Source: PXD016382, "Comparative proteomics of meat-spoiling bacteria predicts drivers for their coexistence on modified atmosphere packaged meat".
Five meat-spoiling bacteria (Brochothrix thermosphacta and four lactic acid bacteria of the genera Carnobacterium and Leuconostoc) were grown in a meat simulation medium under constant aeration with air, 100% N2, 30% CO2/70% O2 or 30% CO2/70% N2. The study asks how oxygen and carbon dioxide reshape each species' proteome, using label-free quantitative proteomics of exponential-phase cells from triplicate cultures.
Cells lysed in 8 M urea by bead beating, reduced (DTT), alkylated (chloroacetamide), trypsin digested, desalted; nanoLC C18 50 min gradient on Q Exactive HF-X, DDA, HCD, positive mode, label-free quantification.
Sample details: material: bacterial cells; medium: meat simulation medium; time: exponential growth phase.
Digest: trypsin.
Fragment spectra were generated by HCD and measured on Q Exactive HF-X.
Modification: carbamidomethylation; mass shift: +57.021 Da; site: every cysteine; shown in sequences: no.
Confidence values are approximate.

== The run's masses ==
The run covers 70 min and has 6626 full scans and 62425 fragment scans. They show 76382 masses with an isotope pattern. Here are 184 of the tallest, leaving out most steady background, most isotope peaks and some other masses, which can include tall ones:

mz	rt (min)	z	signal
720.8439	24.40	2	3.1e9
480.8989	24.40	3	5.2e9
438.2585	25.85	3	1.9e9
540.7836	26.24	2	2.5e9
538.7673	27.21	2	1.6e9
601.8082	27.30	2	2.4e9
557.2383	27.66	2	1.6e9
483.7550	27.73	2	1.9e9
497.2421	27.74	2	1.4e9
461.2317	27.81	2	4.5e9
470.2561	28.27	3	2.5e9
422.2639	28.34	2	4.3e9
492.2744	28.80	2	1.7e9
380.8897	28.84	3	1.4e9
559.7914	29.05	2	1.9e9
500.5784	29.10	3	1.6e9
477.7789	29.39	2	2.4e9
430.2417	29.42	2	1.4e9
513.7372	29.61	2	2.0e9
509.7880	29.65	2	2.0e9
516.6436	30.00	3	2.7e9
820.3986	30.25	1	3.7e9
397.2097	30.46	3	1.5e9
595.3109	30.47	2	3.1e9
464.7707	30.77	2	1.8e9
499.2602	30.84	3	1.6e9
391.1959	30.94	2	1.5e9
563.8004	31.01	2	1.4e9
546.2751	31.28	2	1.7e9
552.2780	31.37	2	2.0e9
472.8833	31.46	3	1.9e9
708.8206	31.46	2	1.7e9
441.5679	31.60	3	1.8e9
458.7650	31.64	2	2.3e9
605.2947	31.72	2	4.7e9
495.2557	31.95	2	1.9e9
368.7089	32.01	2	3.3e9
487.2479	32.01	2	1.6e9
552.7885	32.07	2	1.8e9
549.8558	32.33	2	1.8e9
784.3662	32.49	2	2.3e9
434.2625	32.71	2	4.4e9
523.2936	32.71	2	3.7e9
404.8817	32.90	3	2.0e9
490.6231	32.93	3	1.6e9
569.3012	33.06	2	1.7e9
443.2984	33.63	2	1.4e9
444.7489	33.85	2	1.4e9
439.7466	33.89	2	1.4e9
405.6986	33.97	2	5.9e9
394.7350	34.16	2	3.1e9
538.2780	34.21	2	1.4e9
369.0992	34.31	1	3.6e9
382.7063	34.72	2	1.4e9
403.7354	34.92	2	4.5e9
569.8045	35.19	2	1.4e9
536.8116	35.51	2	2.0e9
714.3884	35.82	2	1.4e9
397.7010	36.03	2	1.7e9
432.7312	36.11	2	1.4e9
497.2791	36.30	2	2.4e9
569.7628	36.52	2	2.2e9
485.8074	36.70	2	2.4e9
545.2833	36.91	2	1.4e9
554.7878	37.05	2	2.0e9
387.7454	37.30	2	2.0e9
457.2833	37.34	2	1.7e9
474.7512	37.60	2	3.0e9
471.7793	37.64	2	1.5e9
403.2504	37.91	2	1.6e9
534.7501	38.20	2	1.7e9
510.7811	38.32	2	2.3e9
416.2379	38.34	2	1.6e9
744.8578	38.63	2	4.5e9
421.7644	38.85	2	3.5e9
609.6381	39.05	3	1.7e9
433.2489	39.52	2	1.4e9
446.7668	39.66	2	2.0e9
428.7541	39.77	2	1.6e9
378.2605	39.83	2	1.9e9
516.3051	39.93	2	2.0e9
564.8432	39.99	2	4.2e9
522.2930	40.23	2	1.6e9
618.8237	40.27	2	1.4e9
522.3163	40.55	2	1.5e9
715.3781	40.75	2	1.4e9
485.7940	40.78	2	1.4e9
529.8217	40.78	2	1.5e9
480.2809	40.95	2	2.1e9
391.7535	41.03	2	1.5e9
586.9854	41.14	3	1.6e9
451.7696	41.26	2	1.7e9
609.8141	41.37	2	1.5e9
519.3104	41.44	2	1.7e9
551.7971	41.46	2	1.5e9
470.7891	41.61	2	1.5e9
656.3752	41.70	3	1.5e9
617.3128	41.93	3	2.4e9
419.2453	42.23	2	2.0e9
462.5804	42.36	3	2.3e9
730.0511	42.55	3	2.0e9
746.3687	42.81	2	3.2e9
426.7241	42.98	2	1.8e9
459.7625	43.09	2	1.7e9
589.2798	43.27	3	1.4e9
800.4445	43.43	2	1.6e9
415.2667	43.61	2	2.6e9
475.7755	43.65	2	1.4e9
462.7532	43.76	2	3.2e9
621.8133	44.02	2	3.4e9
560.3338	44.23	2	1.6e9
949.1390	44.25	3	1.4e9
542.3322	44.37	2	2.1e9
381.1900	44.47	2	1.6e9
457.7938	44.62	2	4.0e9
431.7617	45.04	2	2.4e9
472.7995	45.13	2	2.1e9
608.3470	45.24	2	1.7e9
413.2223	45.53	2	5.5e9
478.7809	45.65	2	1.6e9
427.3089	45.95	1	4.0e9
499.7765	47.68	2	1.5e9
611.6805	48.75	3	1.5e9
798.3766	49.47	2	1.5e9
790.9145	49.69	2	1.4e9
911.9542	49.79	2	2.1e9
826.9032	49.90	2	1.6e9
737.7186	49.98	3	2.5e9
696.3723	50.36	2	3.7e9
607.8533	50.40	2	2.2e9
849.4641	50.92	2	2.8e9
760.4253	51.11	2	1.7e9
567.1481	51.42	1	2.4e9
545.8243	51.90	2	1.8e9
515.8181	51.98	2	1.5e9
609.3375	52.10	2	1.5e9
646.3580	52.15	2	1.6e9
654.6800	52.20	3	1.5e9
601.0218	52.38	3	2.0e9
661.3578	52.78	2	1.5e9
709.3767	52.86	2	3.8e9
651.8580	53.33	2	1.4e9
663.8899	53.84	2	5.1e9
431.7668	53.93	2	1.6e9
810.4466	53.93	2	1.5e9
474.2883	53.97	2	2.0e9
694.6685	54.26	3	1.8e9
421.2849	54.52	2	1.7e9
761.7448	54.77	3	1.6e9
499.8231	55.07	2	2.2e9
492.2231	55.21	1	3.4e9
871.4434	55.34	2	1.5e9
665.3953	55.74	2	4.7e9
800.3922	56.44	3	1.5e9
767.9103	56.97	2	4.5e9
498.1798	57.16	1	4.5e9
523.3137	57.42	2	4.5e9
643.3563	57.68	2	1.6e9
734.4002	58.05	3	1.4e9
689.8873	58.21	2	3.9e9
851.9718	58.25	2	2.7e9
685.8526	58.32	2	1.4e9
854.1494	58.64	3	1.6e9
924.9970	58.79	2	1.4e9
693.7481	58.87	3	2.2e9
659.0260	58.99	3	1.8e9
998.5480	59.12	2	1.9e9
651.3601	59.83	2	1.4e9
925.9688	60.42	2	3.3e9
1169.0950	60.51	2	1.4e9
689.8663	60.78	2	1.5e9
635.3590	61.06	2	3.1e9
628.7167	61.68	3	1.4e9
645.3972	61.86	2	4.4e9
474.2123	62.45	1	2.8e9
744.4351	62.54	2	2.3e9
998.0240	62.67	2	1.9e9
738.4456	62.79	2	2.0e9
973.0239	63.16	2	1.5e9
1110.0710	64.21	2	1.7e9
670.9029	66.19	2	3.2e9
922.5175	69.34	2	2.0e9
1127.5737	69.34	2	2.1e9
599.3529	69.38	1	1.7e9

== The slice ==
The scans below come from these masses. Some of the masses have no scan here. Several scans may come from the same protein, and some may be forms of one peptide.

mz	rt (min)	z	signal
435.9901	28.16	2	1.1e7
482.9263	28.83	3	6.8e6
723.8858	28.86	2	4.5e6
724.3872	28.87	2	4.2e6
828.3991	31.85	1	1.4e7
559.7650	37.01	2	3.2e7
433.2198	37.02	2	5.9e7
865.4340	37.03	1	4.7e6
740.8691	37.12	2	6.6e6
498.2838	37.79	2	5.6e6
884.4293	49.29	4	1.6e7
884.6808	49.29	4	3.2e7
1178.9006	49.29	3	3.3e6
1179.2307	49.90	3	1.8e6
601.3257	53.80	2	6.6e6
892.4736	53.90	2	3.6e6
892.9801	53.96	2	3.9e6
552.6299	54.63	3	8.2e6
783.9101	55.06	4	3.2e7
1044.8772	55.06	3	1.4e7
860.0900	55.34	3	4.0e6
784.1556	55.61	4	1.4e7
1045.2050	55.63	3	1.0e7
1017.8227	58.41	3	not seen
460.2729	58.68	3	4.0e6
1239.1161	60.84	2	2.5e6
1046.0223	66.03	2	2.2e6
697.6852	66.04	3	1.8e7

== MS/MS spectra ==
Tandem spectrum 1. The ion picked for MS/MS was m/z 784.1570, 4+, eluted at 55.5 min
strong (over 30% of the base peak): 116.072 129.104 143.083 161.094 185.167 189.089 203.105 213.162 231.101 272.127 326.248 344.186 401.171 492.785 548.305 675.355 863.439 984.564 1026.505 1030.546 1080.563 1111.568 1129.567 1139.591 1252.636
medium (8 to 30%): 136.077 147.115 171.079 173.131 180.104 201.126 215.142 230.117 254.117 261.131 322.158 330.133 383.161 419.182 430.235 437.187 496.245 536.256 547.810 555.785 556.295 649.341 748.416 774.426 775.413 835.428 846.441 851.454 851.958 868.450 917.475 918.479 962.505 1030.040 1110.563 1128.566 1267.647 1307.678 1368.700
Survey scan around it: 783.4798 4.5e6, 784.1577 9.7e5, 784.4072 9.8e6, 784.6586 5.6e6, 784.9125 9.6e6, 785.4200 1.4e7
Candidate peptides:
- STTELVDDLTGN[Deamidated]GKPLYTDQPIVHDYLK: moderate, 80%
Protein: Alpha,alpha-phosphotrehalase (treC, A0AAW9K4P6), if the peptide is right
Ions assigned: 147.115 is y(1) | 675.355 is y(5) | 774.426 is y(6) | 984.564 is y(8) | 492.785 is y(8)++ | 851.454 is y(14)++ | 1030.040 is y(18)++ | 1080.563 is y(19)++ | 189.089 is b(2) | 419.182 is b(4) | 129.104 is y(1)-H2O | 547.810 is y(9)-H2O++ | 548.305 is y(9)-NH3++ | 171.079 is b(2)-H2O | 272.127 is b(3)-H2O | 401.171 is b(4)-H2O | 161.094 is a(2) | 330.133 is int VDD | 344.186 is int TEL | 136.077 is Y immonium | 851.958 is y(14)++ iso1 | 1030.546 is y(18)++ iso1

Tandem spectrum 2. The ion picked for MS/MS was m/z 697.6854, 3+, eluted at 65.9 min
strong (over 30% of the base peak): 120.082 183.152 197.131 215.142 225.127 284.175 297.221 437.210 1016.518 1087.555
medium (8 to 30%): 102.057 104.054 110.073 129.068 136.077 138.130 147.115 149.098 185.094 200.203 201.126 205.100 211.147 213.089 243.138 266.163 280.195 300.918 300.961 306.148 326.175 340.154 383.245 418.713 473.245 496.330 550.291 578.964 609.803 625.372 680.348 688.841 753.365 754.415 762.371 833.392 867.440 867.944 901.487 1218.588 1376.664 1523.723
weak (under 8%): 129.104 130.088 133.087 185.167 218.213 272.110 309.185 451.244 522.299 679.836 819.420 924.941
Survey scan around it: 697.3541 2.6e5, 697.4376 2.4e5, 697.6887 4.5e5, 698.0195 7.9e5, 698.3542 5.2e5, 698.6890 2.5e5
Candidate peptides:
- EIDPLFGTMADFEELVHK: very strong, 99%
Protein: Alpha,alpha-phosphotrehalase (treC, A0AAW9K4P6)
Ions assigned: 147.115 is y(1) | 284.175 is y(2) | 383.245 is y(3) | 496.330 is y(4) | 625.372 is y(5) | 754.415 is y(6) | 901.487 is y(7) | 451.244 is y(7)++ | 1016.518 is y(8) | 1087.555 is y(9) | 1218.588 is y(10) | 609.803 is y(10)++ | 1376.664 is y(12) | 688.841 is y(12)++ | 1523.723 is y(13) | 762.371 is y(13)++ | 867.440 is y(15)++ | 243.138 is b(2) | 129.104 is y(1)-H2O | 130.088 is y(1)-NH3 | 266.163 is y(2)-H2O | 679.836 is y(12)-H2O++ | 753.365 is y(13)-H2O++ | 225.127 is b(2)-H2O | 340.154 is b(3)-H2O | 437.210 is b(4)-H2O | 550.291 is b(5)-H2O | 102.057 is a(1) | 215.142 is a(2) | 183.152 is int PL-CO | 185.094 is int DP-CO | 205.100 is int FG | 211.147 is int PL | 213.089 is int DP | 306.148 is int FGT | 326.175 is int IDP | 473.245 is int DPLF | 104.054 is M immonium | 110.073 is H immonium | 120.082 is F immonium | 867.944 is y(15)++ iso1

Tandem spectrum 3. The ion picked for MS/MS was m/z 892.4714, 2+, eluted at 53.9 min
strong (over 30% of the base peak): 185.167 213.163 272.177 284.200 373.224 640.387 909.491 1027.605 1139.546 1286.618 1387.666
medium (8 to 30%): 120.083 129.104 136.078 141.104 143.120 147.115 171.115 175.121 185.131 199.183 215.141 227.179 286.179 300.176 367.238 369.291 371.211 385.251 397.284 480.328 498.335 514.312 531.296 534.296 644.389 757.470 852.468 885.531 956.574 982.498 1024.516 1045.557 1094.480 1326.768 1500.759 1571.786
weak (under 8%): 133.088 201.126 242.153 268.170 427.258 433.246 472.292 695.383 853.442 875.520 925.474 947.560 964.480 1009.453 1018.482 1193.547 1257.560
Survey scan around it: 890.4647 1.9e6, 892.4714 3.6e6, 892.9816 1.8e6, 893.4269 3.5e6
Candidate peptides:
- VIALTFDDGPDPAVTPR: strong, 90%
Protein: Polysaccharide deacetylase family protein (RAK27_15735, A0AAW9JU72)
Ions assigned: 175.121 is y(1) | 272.177 is y(2) | 373.224 is y(3) | 472.292 is y(4) | 640.387 is y(6) | 852.468 is y(8) | 909.491 is y(9) | 1024.516 is y(10) | 1139.546 is y(11) | 1286.618 is y(12) | 1387.666 is y(13) | 1500.759 is y(14) | 1571.786 is y(15) | 213.163 is b(2) | 284.200 is b(3) | 397.284 is b(4) | 498.335 is b(5) | 480.328 is b(5)-H2O | 185.167 is a(2) | 369.291 is a(4) | 143.120 is int AV-CO | 171.115 is int AV | 185.131 is int IA | 201.126 is int VT | 215.141 is int LT | 268.170 is int PAV | 286.179 is int ALT | 120.083 is F immonium

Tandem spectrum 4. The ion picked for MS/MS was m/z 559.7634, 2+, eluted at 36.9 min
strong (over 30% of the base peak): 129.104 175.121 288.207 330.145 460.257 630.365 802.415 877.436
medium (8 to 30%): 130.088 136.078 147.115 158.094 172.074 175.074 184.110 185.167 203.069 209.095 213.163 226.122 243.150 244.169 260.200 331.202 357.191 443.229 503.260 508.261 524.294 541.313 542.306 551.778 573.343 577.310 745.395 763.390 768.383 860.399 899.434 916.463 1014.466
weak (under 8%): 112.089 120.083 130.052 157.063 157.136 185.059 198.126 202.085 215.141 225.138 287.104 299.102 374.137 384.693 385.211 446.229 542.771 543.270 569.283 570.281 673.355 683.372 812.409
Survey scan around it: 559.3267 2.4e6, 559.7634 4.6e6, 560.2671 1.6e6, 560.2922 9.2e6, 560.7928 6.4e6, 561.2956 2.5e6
Candidate peptides:
- DSNGDGIGDLR: very strong, 99%
Protein: Alpha,alpha-phosphotrehalase (treC, A0AAW9K4P6)
Ions assigned: 175.121 is y(1) | 288.207 is y(2) | 460.257 is y(4) | 573.343 is y(5) | 630.365 is y(6) | 745.395 is y(7) | 802.415 is y(8) | 916.463 is y(9) | 203.069 is b(2) | 374.137 is b(4) | 158.094 is y(1)-NH3 | 443.229 is y(4)-NH3 | 899.434 is y(9)-NH3 | 185.059 is b(2)-H2O | 299.102 is b(3)-H2O | 175.074 is a(2) | 172.074 is int NG | 202.085 is int SN | 287.104 is int NGD | 112.089 is R-NH3 immonium

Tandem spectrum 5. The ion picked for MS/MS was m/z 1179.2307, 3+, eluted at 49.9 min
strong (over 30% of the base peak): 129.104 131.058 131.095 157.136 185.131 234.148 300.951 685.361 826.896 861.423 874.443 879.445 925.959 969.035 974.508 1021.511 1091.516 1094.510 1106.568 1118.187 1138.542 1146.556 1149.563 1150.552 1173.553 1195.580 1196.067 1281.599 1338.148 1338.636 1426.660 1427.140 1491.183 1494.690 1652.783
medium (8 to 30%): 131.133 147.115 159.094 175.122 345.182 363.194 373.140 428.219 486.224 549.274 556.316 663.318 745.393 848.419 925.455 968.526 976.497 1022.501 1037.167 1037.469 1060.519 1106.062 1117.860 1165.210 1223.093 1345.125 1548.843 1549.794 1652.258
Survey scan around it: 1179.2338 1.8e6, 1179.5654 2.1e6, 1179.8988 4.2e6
Candidate peptides:
- ALAGDKEYQDYYYLRPAQEN[Deamidated]GDLPTNWESK: moderate, 75%
- ALAGDKEYQDYYYLRPAQ[Deamidated]ENGDLPTNWESK: very weak, 5%
Protein: Alpha,alpha-phosphotrehalase (treC, A0AAW9K4P6), if the peptide is right
Ions assigned (top candidate): 147.115 is y(1) | 234.148 is y(2) | 363.194 is y(3) | 549.274 is y(4) | 663.318 is y(5) | 861.423 is y(7) | 974.508 is y(8) | 1146.556 is y(10) | 1223.093 is y(20)++ | 1117.860 is y(28)+++ | 185.131 is b(2) | 428.219 is b(5) | 556.316 is b(6) | 685.361 is b(7) | 848.419 is b(8) | 1091.516 is b(10) | 925.455 is b(15)++ | 1281.599 is b(22)++ | 1338.148 is b(23)++ | 129.104 is y(1)-H2O | 345.182 is y(3)-H2O | 157.136 is a(2) | 1173.553 is p-NH3+++ | 373.140 is int QEN[Deamidated] | 159.094 is W immonium | 925.959 is b(15)++ iso1

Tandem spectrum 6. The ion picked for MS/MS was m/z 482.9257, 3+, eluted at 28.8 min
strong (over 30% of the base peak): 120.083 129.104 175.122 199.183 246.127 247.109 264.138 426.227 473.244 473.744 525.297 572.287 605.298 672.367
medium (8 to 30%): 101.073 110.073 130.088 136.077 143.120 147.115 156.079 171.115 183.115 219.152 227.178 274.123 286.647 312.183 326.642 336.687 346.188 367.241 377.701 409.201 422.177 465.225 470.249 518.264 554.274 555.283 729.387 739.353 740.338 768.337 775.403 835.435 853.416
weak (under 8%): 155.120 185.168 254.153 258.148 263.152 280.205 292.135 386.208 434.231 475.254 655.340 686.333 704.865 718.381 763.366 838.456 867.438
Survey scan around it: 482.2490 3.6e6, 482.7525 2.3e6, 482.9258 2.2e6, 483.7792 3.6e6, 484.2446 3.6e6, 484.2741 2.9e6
Candidate peptides:
- KVEESVGLSDQQK: strong, 90%
Protein: Polysaccharide deacetylase family protein (RAK27_15735, A0AAW9JU72)
Ions assigned: 147.115 is y(1) | 518.264 is y(4) | 605.298 is y(5) | 718.381 is y(6) | 775.403 is y(7) | 672.367 is b(6) | 336.687 is b(6)++ | 729.387 is b(7) | 129.104 is y(1)-H2O | 130.088 is y(1)-NH3 | 258.148 is y(2)-NH3 | 386.208 is y(3)-NH3 | 555.283 is b(5)-H2O | 655.340 is b(6)-NH3 | 101.073 is Q immonium

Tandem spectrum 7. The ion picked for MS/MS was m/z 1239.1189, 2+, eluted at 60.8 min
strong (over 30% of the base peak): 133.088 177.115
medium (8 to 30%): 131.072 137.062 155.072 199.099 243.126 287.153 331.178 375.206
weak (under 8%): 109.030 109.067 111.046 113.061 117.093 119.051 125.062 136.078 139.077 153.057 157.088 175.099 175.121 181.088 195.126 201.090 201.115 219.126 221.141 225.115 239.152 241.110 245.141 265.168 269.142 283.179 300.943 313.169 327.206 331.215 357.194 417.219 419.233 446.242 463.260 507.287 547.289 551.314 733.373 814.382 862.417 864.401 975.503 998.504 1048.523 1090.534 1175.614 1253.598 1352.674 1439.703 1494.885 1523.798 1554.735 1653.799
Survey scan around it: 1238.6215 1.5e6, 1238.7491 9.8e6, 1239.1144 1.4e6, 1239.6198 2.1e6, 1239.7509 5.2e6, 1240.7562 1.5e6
Candidate peptides: no peptide assigned

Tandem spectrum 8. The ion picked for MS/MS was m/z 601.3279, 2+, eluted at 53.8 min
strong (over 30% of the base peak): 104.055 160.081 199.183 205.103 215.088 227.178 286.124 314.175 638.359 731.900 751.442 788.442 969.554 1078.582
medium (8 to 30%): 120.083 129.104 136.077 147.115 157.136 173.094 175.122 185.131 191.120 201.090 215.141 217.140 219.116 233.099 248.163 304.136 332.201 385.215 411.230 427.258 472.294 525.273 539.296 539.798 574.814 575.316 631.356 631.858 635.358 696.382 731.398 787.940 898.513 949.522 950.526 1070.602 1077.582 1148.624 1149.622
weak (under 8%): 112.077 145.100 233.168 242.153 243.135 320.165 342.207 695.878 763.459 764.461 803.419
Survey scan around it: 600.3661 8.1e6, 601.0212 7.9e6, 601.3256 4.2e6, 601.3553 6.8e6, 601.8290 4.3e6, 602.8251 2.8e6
Candidate peptides:
- MTAFLLNYTK: very strong, 99%
Protein: Polysaccharide deacetylase family protein (RAK27_15735, A0AAW9JU72)
Ions assigned: 147.115 is y(1) | 248.163 is y(2) | 411.230 is y(3) | 525.273 is y(4) | 638.359 is y(5) | 751.442 is y(6) | 898.513 is y(7) | 969.554 is y(8) | 1070.602 is y(9) | 233.099 is b(2) | 304.136 is b(3) | 129.104 is y(1)-H2O | 215.088 is b(2)-H2O | 286.124 is b(3)-H2O | 205.103 is a(2) | 320.165 is int TAF | 332.201 is int AFL | 104.055 is M immonium | 120.083 is F immonium | 136.077 is Y immonium
Probable second peptide in the scan: ILIAEIAGAGEKYPLSR [z=3] - 175.122 is y(1) | 227.178 is b(2) | 472.294 is y(4) | 635.358 is y(5) | 763.459 is y(6) | 949.522 is y(8) | 1077.582 is y(10) | 1148.624 is y(11)

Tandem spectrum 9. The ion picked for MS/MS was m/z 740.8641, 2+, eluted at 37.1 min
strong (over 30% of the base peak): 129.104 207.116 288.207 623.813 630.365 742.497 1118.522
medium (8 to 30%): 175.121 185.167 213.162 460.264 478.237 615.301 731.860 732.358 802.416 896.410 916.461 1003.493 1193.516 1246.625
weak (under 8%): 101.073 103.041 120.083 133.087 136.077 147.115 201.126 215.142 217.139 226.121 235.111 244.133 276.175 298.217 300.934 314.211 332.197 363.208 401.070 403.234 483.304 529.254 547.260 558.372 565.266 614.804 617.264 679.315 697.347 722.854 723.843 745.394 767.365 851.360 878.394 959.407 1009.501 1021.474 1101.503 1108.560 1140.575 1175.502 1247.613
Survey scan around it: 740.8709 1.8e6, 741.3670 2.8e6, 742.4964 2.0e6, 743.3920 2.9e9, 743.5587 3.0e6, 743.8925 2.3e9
Compared with scan 4, this peptide measures about 362.20 Da heavier. Recurring here: that scan's y(1), y(2), y(6), y(7), y(8) and y(9). Moved by the same mass: that scan's b(2) to 565.266 (b(5) here).
Candidate peptides:
- SFKDSNGDGIGDLR: very strong, 99%
Protein: Alpha,alpha-phosphotrehalase (treC, A0AAW9K4P6)
Ions assigned: 175.121 is y(1) | 288.207 is y(2) | 403.234 is y(3) | 630.365 is y(6) | 745.394 is y(7) | 802.416 is y(8) | 916.461 is y(9) | 1003.493 is y(10) | 1118.522 is y(11) | 1246.625 is y(12) | 623.813 is y(12)++ | 697.347 is y(13)++ | 235.111 is b(2) | 363.208 is b(3) | 478.237 is b(4) | 565.266 is b(5) | 679.315 is b(6) | 851.360 is b(8) | 1021.474 is b(10) | 1193.516 is b(12) | 1101.503 is y(11)-NH3 | 614.804 is y(12)-H2O++ | 615.301 is y(12)-NH3++ | 547.260 is b(5)-H2O | 1175.502 is b(12)-H2O | 207.116 is a(2) | 731.860 is p-H2O++ | 732.358 is p-NH3++ | 244.133 is int KD | 276.175 is int FK | 120.083 is F immonium

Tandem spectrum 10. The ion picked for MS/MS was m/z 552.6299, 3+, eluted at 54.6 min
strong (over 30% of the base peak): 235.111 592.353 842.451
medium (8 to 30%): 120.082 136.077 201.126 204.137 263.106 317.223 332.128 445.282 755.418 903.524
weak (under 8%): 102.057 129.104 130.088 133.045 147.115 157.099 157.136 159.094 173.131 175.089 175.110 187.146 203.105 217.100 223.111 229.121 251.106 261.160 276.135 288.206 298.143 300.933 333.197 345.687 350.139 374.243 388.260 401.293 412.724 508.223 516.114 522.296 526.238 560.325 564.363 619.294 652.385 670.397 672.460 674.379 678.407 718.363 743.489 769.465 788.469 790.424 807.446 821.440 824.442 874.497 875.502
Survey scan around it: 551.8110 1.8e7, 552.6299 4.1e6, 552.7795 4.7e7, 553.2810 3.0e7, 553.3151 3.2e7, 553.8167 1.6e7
Candidate peptides:
- EELHQVVNFWLNK: moderate, 80%
Protein: Alpha,alpha-phosphotrehalase (treC, A0AAW9K4P6), if the peptide is right
Ions assigned: 147.115 is y(1) | 261.160 is y(2) | 374.243 is y(3) | 560.325 is y(4) | 821.440 is y(6) | 129.104 is y(1)-H2O | 130.088 is y(1)-NH3 | 345.687 is y(5)-NH3++ | 619.294 is b(5)-H2O | 718.363 is b(6)-H2O | 102.057 is a(1) | 120.082 is F immonium | 159.094 is W immonium
Probable second peptide in the scan: DFSYFGALGK [z=2] - 204.137 is y(2) | 263.106 is b(2) | 317.223 is y(3) | 350.139 is b(3) | 388.260 is y(4) | 445.282 is y(5) | 592.353 is y(6) | 755.418 is y(7) | 842.451 is y(8)

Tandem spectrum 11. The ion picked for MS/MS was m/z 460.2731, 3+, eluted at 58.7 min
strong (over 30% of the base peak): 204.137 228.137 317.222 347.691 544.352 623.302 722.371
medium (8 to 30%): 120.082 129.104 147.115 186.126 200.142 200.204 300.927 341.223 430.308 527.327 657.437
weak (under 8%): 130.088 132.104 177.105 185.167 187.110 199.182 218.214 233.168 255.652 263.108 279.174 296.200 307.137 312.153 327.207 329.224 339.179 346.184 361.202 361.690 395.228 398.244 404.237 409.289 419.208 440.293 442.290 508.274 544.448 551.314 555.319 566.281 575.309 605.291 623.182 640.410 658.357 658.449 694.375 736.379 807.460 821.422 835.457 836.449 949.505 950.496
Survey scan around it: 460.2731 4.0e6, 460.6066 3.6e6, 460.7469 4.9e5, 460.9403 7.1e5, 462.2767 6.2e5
Candidate peptides:
- GFRFDVINLIGK: very strong, 99%
Protein: Alpha,alpha-phosphotrehalase (treC, A0AAW9K4P6)
Ions assigned: 147.115 is y(1) | 204.137 is y(2) | 317.222 is y(3) | 430.308 is y(4) | 544.352 is y(5) | 657.437 is y(6) | 329.224 is y(6)++ | 361.202 is b(3) | 508.274 is b(4) | 623.302 is b(5) | 312.153 is b(5)++ | 722.371 is b(6) | 361.690 is b(6)++ | 835.457 is b(7) | 949.505 is b(8) | 129.104 is y(1)-H2O | 130.088 is y(1)-NH3 | 186.126 is y(2)-H2O | 187.110 is y(2)-NH3 | 527.327 is y(5)-NH3 | 640.410 is y(6)-NH3 | 605.291 is b(5)-H2O | 177.105 is a(2) | 694.375 is a(6) | 807.460 is a(7) | 200.142 is int IN-CO | 228.137 is int IN | 263.108 is int FD | 327.207 is int VIN | 341.223 is int INL | 398.244 is int NLIG | 419.208 is int RFD | 440.293 is int VINL | 566.281 is int FRFD | 120.082 is F immonium

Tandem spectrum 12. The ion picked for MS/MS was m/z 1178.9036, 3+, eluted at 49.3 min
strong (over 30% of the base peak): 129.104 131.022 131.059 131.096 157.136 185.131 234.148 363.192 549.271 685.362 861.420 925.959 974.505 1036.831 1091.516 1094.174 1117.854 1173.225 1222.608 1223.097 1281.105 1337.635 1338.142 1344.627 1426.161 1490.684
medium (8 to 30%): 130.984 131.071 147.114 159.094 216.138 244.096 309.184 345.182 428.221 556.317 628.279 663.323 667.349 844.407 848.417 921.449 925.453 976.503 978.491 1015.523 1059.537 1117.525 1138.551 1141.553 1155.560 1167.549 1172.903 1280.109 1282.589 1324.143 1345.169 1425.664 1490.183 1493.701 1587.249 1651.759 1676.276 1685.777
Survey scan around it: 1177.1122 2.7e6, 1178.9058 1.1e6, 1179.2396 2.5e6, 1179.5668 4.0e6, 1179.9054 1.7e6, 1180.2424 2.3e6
Candidate peptides:
- ALAGDKEYQDYYYLRPAQENGDLPTNWESK: very strong, 99%
Protein: Alpha,alpha-phosphotrehalase (treC, A0AAW9K4P6)
Ions assigned: 147.114 is y(1) | 234.148 is y(2) | 363.192 is y(3) | 549.271 is y(4) | 663.323 is y(5) | 861.420 is y(7) | 974.505 is y(8) | 1685.777 is y(15) | 921.449 is y(16)++ | 1059.537 is y(18)++ | 1222.608 is y(20)++ | 1280.109 is y(21)++ | 1425.664 is y(23)++ | 1490.183 is y(24)++ | 1117.525 is y(28)+++ | 185.131 is b(2) | 428.221 is b(5) | 556.317 is b(6) | 685.362 is b(7) | 848.417 is b(8) | 976.503 is b(9) | 1091.516 is b(10) | 925.453 is b(15)++ | 1281.105 is b(22)++ | 1337.635 is b(23)++ | 1493.701 is b(26)++ | 129.104 is y(1)-H2O | 216.138 is y(2)-H2O | 345.182 is y(3)-H2O | 844.407 is y(7)-NH3 | 667.349 is b(7)-H2O | 157.136 is a(2) | 1172.903 is p-H2O+++ | 1173.225 is p-NH3+++ | 244.096 is int QD | 628.279 is int PTNWE | 159.094 is W immonium | 925.959 is b(15)++ iso1 | 1338.142 is b(23)++ iso1 | 1426.161 is y(23)++ iso1 | 1490.684 is y(24)++ iso1

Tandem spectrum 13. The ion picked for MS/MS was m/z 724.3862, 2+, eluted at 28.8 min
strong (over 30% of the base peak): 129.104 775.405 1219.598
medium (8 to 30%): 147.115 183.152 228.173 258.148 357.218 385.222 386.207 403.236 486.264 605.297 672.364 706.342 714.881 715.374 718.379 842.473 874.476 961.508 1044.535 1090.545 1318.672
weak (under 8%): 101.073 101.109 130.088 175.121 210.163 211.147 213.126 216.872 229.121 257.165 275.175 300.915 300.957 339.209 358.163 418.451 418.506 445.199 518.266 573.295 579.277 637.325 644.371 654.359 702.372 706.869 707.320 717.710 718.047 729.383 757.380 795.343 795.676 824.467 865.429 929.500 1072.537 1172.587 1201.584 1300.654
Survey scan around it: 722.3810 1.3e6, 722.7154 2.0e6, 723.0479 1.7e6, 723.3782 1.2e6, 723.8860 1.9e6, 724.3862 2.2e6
Candidate peptides:
- KVEESVGLSDQQK via the M+1 peak: very strong, 99%
Protein: Polysaccharide deacetylase family protein (RAK27_15735, A0AAW9JU72)
Ions assigned: 147.115 is y(1) | 275.175 is y(2) | 403.236 is y(3) | 518.266 is y(4) | 605.297 is y(5) | 718.379 is y(6) | 775.405 is y(7) | 874.476 is y(8) | 961.508 is y(9) | 1090.545 is y(10) | 1219.598 is y(11) | 1318.672 is y(12) | 228.173 is b(2) | 357.218 is b(3) | 486.264 is b(4) | 573.295 is b(5) | 672.364 is b(6) | 729.383 is b(7) | 842.473 is b(8) | 929.500 is b(9) | 1044.535 is b(10) | 1172.587 is b(11) | 1300.654 is b(12) | 129.104 is y(1)-H2O | 130.088 is y(1)-NH3 | 257.165 is y(2)-H2O | 258.148 is y(2)-NH3 | 385.222 is y(3)-H2O | 386.207 is y(3)-NH3 | 1072.537 is y(10)-H2O | 1201.584 is y(11)-H2O | 210.163 is b(2)-H2O | 211.147 is b(2)-NH3 | 339.209 is b(3)-H2O | 654.359 is b(6)-H2O | 824.467 is b(8)-H2O | 101.109 is a(1) | 644.371 is a(6) | 714.881 is p-H2O++ | 715.374 is p-NH3++ | 229.121 is int VE | 358.163 is int VEE | 445.199 is int VEES | 101.073 is Q immonium

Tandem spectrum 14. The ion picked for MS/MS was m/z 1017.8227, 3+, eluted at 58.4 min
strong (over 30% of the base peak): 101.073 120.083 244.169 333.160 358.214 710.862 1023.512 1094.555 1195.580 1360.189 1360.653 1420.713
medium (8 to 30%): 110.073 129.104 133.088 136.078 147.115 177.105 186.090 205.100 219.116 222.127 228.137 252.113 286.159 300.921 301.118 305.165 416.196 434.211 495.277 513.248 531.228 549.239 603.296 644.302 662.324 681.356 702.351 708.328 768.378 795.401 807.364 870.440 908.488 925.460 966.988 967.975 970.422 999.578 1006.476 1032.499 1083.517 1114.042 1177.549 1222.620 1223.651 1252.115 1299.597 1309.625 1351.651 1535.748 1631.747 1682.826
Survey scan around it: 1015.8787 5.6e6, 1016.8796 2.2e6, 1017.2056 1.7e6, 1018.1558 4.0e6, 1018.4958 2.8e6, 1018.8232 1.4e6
Candidate peptides:
- FGQTDLYYMHLFDPTQADLNWHNPK: very strong, 99%
Protein: Alpha,alpha-phosphotrehalase (treC, A0AAW9K4P6)
Ions assigned: 147.115 is y(1) | 244.169 is y(2) | 358.214 is y(3) | 495.277 is y(4) | 681.356 is y(5) | 795.401 is y(6) | 908.488 is y(7) | 1023.512 is y(8) | 1094.555 is y(9) | 1222.620 is y(10) | 1420.713 is y(12) | 710.862 is y(12)++ | 1535.748 is y(13) | 768.378 is y(13)++ | 1682.826 is y(14) | 966.988 is y(16)++ | 1032.499 is y(17)++ | 1114.042 is y(18)++ | 1195.580 is y(19)++ | 1252.115 is y(20)++ | 1309.625 is y(21)++ | 205.100 is b(2) | 333.160 is b(3) | 434.211 is b(4) | 549.239 is b(5) | 662.324 is b(6) | 1631.747 is b(13) | 129.104 is y(1)-H2O | 603.296 is y(10)-NH3++ | 702.351 is y(12)-NH3++ | 416.196 is b(4)-H2O | 531.228 is b(5)-H2O | 1177.549 is b(20)-NH3++ | 177.105 is a(2) | 305.165 is a(3) | 186.090 is int GQ | 228.137 is int LN | 252.113 is int HN | 101.073 is Q immonium | 110.073 is H immonium | 120.083 is F immonium | 136.078 is Y immonium

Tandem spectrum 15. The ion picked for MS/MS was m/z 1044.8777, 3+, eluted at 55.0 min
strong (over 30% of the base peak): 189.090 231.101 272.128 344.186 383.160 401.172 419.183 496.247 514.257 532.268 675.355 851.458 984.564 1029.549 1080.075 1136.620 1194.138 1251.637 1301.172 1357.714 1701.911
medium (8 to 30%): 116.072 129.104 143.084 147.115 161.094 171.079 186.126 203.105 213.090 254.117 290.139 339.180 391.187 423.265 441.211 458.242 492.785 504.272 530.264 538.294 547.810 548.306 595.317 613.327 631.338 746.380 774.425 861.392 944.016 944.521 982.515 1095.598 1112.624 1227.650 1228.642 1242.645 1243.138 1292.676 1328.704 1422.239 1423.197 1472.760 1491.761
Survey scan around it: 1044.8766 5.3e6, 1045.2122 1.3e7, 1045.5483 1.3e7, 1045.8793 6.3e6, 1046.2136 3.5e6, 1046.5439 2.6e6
Candidate peptides:
- STTELVDDLTGNGKPLYTDQPIVHDYLK: very strong, 99%
Protein: Alpha,alpha-phosphotrehalase (treC, A0AAW9K4P6)
Ions assigned: 147.115 is y(1) | 423.265 is y(3) | 538.294 is y(4) | 675.355 is y(5) | 774.425 is y(6) | 984.564 is y(8) | 492.785 is y(8)++ | 1112.624 is y(9) | 1227.650 is y(10) | 1328.704 is y(11) | 1491.761 is y(12) | 746.380 is y(12)++ | 1701.911 is y(14) | 851.458 is y(14)++ | 944.016 is y(16)++ | 1029.549 is y(18)++ | 1080.075 is y(19)++ | 1136.620 is y(20)++ | 1194.138 is y(21)++ | 1251.637 is y(22)++ | 1301.172 is y(23)++ | 1357.714 is y(24)++ | 1422.239 is y(25)++ | 1472.760 is y(26)++ | 189.090 is b(2) | 290.139 is b(3) | 419.183 is b(4) | 532.268 is b(5) | 631.338 is b(6) | 861.392 is b(8) | 129.104 is y(1)-H2O | 1095.598 is y(9)-NH3 | 547.810 is y(9)-H2O++ | 548.306 is y(9)-NH3++ | 1242.645 is y(22)-H2O++ | 1243.138 is y(22)-NH3++ | 1292.676 is y(23)-NH3++ | 171.079 is b(2)-H2O | 272.128 is b(3)-H2O | 401.172 is b(4)-H2O | 514.257 is b(5)-H2O | 613.327 is b(6)-H2O | 161.094 is a(2) | 391.187 is a(4) | 504.272 is a(5) | 186.126 is int GK | 203.105 is int TT | 213.090 is int TE-H2O | 231.101 is int TE | 344.186 is int TEL | 944.521 is y(16)++ iso1 | 1228.642 is y(10) iso1

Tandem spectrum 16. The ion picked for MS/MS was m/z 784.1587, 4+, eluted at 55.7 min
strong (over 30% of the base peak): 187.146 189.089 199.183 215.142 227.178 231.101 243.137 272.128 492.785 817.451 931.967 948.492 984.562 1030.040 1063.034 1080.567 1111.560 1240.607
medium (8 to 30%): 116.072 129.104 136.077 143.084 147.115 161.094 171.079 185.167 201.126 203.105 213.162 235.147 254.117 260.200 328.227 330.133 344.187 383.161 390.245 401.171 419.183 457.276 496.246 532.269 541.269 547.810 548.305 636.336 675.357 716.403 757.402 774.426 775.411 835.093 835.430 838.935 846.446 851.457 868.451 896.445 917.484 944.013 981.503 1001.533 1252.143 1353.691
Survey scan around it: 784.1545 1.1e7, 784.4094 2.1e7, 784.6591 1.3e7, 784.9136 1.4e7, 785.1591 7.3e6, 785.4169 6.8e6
Compared with scan 15, the neutral mass is about 0.99 Da heavier. Recurring here: scan 15's b(5), y(1), y(5), y(6), y(8), y(8)++, y(14)++ and y(16)++. Moved by the same mass, divided by the ion's charge: scan 15's y(18)++ to 1030.040, y(19)++ to 1080.567, y(22)++ to 1252.143.
Candidate peptides:
- STTELVDDLTGN[Deamidated]GKPLYTDQPIVHDYLK: very strong, 98%
Protein: Alpha,alpha-phosphotrehalase (treC, A0AAW9K4P6)
Ions assigned: 147.115 is y(1) | 260.200 is y(2) | 675.357 is y(5) | 774.426 is y(6) | 984.562 is y(8) | 492.785 is y(8)++ | 851.457 is y(14)++ | 944.013 is y(16)++ | 1001.533 is y(17)++ | 1030.040 is y(18)++ | 1080.567 is y(19)++ | 1252.143 is y(22)++ | 835.093 is y(22)+++ | 189.089 is b(2) | 419.183 is b(4) | 532.269 is b(5) | 129.104 is y(1)-H2O | 757.402 is y(6)-NH3 | 547.810 is y(9)-H2O++ | 548.305 is y(9)-NH3++ | 171.079 is b(2)-H2O | 272.128 is b(3)-H2O | 401.171 is b(4)-H2O | 161.094 is a(2) | 330.133 is int VDD | 344.187 is int TEL | 136.077 is Y immonium | 835.430 is y(22)+++ iso1

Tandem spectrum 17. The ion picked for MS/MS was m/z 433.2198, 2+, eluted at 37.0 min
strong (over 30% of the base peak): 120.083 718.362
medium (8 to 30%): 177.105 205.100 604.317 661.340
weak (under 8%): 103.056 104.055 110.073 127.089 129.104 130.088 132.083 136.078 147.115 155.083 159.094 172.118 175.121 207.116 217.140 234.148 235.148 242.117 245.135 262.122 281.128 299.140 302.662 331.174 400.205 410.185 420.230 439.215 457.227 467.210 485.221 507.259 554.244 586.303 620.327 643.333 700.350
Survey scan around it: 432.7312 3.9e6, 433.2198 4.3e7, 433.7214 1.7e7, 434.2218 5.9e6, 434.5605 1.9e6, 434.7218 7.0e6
Candidate peptides:
- FGGPSWSK: very strong, 99%
Protein: Alpha,alpha-phosphotrehalase (treC, A0AAW9K4P6)
Ions assigned: 147.115 is y(1) | 234.148 is y(2) | 420.230 is y(3) | 507.259 is y(4) | 604.317 is y(5) | 302.662 is y(5)++ | 661.340 is y(6) | 331.174 is y(6)++ | 718.362 is y(7) | 205.100 is b(2) | 262.122 is b(3) | 129.104 is y(1)-H2O | 130.088 is y(1)-NH3 | 586.303 is y(5)-H2O | 643.333 is y(6)-H2O | 700.350 is y(7)-H2O | 177.105 is a(2) | 127.089 is int GP-CO | 155.083 is int GP | 242.117 is int GPS | 299.140 is int GGPS | 120.083 is F immonium | 159.094 is W immonium

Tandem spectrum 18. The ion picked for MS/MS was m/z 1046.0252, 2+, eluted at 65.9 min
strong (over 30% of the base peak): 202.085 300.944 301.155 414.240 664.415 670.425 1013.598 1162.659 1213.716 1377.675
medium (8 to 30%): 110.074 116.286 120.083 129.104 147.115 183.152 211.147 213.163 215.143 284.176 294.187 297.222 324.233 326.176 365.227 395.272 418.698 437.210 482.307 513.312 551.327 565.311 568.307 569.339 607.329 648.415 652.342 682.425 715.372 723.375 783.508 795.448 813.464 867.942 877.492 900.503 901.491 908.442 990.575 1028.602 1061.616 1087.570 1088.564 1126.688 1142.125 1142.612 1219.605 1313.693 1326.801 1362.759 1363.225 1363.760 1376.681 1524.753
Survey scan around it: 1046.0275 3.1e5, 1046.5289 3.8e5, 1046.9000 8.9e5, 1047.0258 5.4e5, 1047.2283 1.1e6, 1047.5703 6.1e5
The same neutral mass as scan 2, in a different charge state and at about the same time. The peaks in common include that scan's y(1), y(2), y(7) and y(12).
Candidate peptides:
- EIDPLFGTMADFEELVHK: strong, 90%
Protein: Alpha,alpha-phosphotrehalase (treC, A0AAW9K4P6)
Ions assigned: 147.115 is y(1) | 284.176 is y(2) | 901.491 is y(7) | 1376.681 is y(12) | 568.307 is b(5) | 715.372 is b(6) | 129.104 is y(1)-H2O | 437.210 is b(4)-H2O | 215.143 is a(2) | 110.074 is H immonium | 120.083 is F immonium
Probable second peptide in the scan: SNVLVLDDPTNHLDLESITALNDGLIAFK [z=3] - 202.085 is b(2) | 294.187 is y(2) | 301.155 is b(3) | 365.227 is y(3) | 414.240 is b(4) | 513.312 is b(5) | 648.415 is y(6) | 877.492 is y(8) | 990.575 is y(9) | 1061.616 is y(10) | 1162.659 is y(11)

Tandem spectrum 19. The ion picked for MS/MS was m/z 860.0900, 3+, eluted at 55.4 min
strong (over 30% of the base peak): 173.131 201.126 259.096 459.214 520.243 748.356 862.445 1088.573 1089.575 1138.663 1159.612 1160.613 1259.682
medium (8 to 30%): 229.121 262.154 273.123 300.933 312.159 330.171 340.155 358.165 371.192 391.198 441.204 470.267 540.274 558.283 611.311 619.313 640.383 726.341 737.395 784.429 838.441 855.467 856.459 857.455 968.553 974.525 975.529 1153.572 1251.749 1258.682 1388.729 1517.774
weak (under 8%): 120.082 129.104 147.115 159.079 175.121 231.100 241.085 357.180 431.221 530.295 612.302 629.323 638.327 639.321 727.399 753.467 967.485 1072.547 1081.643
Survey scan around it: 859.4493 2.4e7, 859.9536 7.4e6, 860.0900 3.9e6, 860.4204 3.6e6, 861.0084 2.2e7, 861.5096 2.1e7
Candidate peptides:
- TGNPLMLHELFNDEETGYQEIK: strong, 90%
Protein: Polysaccharide deacetylase family protein (RAK27_15735, A0AAW9JU72)
Ions assigned: 147.115 is y(1) | 737.395 is y(6) | 838.441 is y(7) | 967.485 is y(8) | 1153.572 is y(19)++ | 159.079 is b(2) | 273.123 is b(3) | 727.399 is b(7) | 129.104 is y(1)-H2O | 1088.573 is b(10)-H2O | 120.082 is F immonium
Probable second peptide in the scan: TVEEVANLLEVEESR [z=2] - 175.121 is y(1) | 201.126 is b(2) | 262.154 is y(2) | 330.171 is b(3) | 391.198 is y(3) | 459.214 is b(4) | 520.243 is y(4) | 558.283 is b(5) | 619.313 is y(5) | 629.323 is b(6) | 748.356 is y(6) | 856.459 is b(8) | 974.525 is y(8) | 1159.612 is y(10) | 1258.682 is y(11)

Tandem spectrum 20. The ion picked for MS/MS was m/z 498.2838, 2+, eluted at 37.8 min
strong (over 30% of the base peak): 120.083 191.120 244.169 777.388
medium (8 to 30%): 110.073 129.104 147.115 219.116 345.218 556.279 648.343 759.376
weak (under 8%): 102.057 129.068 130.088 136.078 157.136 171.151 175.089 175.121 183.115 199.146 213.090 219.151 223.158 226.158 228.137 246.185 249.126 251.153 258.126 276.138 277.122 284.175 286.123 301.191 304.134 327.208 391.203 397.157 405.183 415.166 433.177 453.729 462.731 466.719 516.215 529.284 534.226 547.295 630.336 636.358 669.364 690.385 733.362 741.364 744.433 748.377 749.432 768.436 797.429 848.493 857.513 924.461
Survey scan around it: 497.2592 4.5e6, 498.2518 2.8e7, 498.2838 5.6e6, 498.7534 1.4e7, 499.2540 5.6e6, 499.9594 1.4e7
Candidate peptides:
- VVYQVYPK: moderate, 70%
Protein: Alpha,alpha-phosphotrehalase (treC, A0AAW9K4P6), if the peptide is right
Ions assigned: 147.115 is y(1) | 244.169 is y(2) | 797.429 is y(6) | 199.146 is b(2) | 130.088 is y(1)-NH3 | 171.151 is a(2) | 136.078 is Y immonium

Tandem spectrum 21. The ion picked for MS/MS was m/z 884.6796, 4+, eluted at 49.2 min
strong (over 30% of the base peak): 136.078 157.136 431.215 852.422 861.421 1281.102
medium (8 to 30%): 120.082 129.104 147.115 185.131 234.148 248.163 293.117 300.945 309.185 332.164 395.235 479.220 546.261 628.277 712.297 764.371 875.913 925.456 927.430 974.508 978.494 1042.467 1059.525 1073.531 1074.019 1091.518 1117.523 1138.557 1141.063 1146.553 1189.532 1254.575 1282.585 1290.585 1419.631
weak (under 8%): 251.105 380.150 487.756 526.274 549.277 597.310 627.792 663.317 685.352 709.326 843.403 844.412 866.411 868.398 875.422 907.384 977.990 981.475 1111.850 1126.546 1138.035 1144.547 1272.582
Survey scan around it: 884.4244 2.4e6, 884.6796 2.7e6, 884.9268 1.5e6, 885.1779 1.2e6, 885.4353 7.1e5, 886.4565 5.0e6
Candidate peptides:
- ALAGDKEYQDYYYLRPAQENGDLPTNWESK via the M+1 peak: very strong, 99%
Protein: Alpha,alpha-phosphotrehalase (treC, A0AAW9K4P6)
Ions assigned: 147.115 is y(1) | 234.148 is y(2) | 549.277 is y(4) | 663.317 is y(5) | 332.164 is y(5)++ | 764.371 is y(6) | 861.421 is y(7) | 431.215 is y(7)++ | 974.508 is y(8) | 487.756 is y(8)++ | 1146.553 is y(10) | 843.403 is y(15)++ | 977.990 is y(17)++ | 1059.525 is y(18)++ | 1141.063 is y(19)++ | 1117.523 is y(28)+++ | 185.131 is b(2) | 685.352 is b(7) | 1091.518 is b(10) | 546.261 is b(10)++ | 1254.575 is b(11) | 627.792 is b(11)++ | 709.326 is b(12)++ | 925.456 is b(15)++ | 1073.531 is b(18)++ | 1138.035 is b(19)++ | 1281.102 is b(22)++ | 129.104 is y(1)-H2O | 1272.582 is b(22)-NH3++ | 157.136 is a(2) | 293.117 is int EY | 628.277 is int PTNWE | 136.078 is Y immonium | 978.494 is y(17)++ iso1

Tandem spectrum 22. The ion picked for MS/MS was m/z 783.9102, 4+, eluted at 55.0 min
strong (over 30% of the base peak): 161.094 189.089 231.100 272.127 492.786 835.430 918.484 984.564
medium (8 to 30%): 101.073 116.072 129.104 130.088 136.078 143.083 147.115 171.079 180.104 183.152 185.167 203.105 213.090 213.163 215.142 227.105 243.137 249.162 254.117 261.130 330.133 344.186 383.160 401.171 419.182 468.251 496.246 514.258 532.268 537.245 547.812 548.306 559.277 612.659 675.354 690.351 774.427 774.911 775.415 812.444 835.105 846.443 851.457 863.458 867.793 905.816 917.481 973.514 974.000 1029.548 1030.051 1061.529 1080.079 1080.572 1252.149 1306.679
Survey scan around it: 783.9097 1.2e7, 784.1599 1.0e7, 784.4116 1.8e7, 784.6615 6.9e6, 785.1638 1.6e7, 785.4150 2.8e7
Same neutral mass as scan 15, in a different charge state and at about the same time. The peaks in common include scan 15's y(1), y(5), y(6), y(8), y(8)++, y(14)++, y(18)++ and y(19)++.
Candidate peptides:
- STTELVDDLTGNGKPLYTDQPIVHDYLK: strong, 90%
Protein: Alpha,alpha-phosphotrehalase (treC, A0AAW9K4P6)
Ions assigned: 147.115 is y(1) | 675.354 is y(5) | 774.427 is y(6) | 984.564 is y(8) | 492.786 is y(8)++ | 851.457 is y(14)++ | 1029.548 is y(18)++ | 1080.079 is y(19)++ | 867.793 is y(23)+++ | 189.089 is b(2) | 419.182 is b(4) | 532.268 is b(5) | 129.104 is y(1)-H2O | 130.088 is y(1)-NH3 | 547.812 is y(9)-H2O++ | 548.306 is y(9)-NH3++ | 171.079 is b(2)-H2O | 272.127 is b(3)-H2O | 401.171 is b(4)-H2O | 514.258 is b(5)-H2O | 161.094 is a(2) | 330.133 is int VDD | 344.186 is int TEL | 101.073 is Q immonium | 136.078 is Y immonium | 1030.051 is y(18)++ iso1 | 1080.572 is y(19)++ iso1

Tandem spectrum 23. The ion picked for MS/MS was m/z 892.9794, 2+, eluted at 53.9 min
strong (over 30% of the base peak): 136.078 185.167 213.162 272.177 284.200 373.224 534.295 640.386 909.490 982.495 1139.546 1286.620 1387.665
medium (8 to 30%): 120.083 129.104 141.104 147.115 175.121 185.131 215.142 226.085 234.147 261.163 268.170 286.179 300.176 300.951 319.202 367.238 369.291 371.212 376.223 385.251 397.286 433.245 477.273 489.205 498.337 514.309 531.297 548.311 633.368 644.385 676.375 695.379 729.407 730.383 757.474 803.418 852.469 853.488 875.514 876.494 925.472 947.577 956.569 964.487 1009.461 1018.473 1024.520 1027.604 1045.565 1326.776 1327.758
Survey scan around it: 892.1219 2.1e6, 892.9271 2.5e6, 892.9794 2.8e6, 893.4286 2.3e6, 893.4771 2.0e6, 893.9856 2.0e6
Candidate peptides:
- VIALTFDDGPDPAVTPR via the M+1 peak: very strong, 99%
Protein: Polysaccharide deacetylase family protein (RAK27_15735, A0AAW9JU72)
Ions assigned: 175.121 is y(1) | 272.177 is y(2) | 373.224 is y(3) | 640.386 is y(6) | 852.469 is y(8) | 909.490 is y(9) | 1024.520 is y(10) | 1139.546 is y(11) | 1286.620 is y(12) | 1387.665 is y(13) | 213.162 is b(2) | 284.200 is b(3) | 397.286 is b(4) | 498.337 is b(5) | 185.167 is a(2) | 369.291 is a(4) | 185.131 is int IA | 215.142 is int LT | 268.170 is int PAV | 286.179 is int ALT | 120.083 is F immonium

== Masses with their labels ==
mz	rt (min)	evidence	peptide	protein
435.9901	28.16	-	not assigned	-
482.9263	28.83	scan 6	KVEESVGLSDQQK	Polysaccharide deacetylase family protein (A0AAW9JU72)
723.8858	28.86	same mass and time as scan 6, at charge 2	KVEESVGLSDQQK	Polysaccharide deacetylase family protein (A0AAW9JU72)
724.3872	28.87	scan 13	KVEESVGLSDQQK via the M+1 peak	Polysaccharide deacetylase family protein (A0AAW9JU72)
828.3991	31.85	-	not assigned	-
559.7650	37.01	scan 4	DSNGDGIGDLR	treC
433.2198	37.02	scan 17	FGGPSWSK	treC
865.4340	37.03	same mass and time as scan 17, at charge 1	FGGPSWSK	treC
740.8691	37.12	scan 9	SFKDSNGDGIGDLR	treC
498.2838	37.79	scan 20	VVYQVYPK (uncertain)	treC, if the peptide is right
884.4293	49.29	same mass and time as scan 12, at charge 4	ALAGDKEYQDYYYLRPAQENGDLPTNWESK	treC
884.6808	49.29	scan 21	ALAGDKEYQDYYYLRPAQENGDLPTNWESK via the M+1 peak	treC
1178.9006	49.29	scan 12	ALAGDKEYQDYYYLRPAQENGDLPTNWESK	treC
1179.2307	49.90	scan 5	ALAGDKEYQDYYYLRPAQEN[Deamidated]GDLPTNWESK (uncertain)	treC, if the peptide is right
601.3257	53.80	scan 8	MTAFLLNYTK	Polysaccharide deacetylase family protein (A0AAW9JU72)
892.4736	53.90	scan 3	VIALTFDDGPDPAVTPR	Polysaccharide deacetylase family protein (A0AAW9JU72)
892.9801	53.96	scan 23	VIALTFDDGPDPAVTPR via the M+1 peak	Polysaccharide deacetylase family protein (A0AAW9JU72)
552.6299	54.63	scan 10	EELHQVVNFWLNK (uncertain)	treC, if the peptide is right
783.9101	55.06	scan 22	STTELVDDLTGNGKPLYTDQPIVHDYLK	treC
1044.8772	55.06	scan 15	STTELVDDLTGNGKPLYTDQPIVHDYLK	treC
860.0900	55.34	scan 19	TGNPLMLHELFNDEETGYQEIK	Polysaccharide deacetylase family protein (A0AAW9JU72)
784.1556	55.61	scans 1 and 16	STTELVDDLTGN[Deamidated]GKPLYTDQPIVHDYLK	treC
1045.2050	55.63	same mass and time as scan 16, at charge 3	STTELVDDLTGN[Deamidated]GKPLYTDQPIVHDYLK	treC
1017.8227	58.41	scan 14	FGQTDLYYMHLFDPTQADLNWHNPK	treC
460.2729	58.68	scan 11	GFRFDVINLIGK	treC
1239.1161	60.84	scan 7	not assigned	-
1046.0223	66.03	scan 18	EIDPLFGTMADFEELVHK	treC
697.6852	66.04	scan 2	EIDPLFGTMADFEELVHK	treC

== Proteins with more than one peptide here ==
- Scans 2, 4, 9, 11, 12, 14, 15, 16, 17, 18, 21 and 22: 8 peptides of Alpha,alpha-phosphotrehalase (treC, A0AAW9K4P6). These scans cover residues 16-29, 68-85, 112-174 and 193-232 of its 552 residues. Scans 1, 5, 10 and 20 may belong here too.
- Scans 3, 6, 8, 13, 19 and 23: 4 peptides of Polysaccharide deacetylase family protein (RAK27_15735, A0AAW9JU72). These scans cover residues 86-95, 138-159, 165-177 and 280-296 of its 476 residues.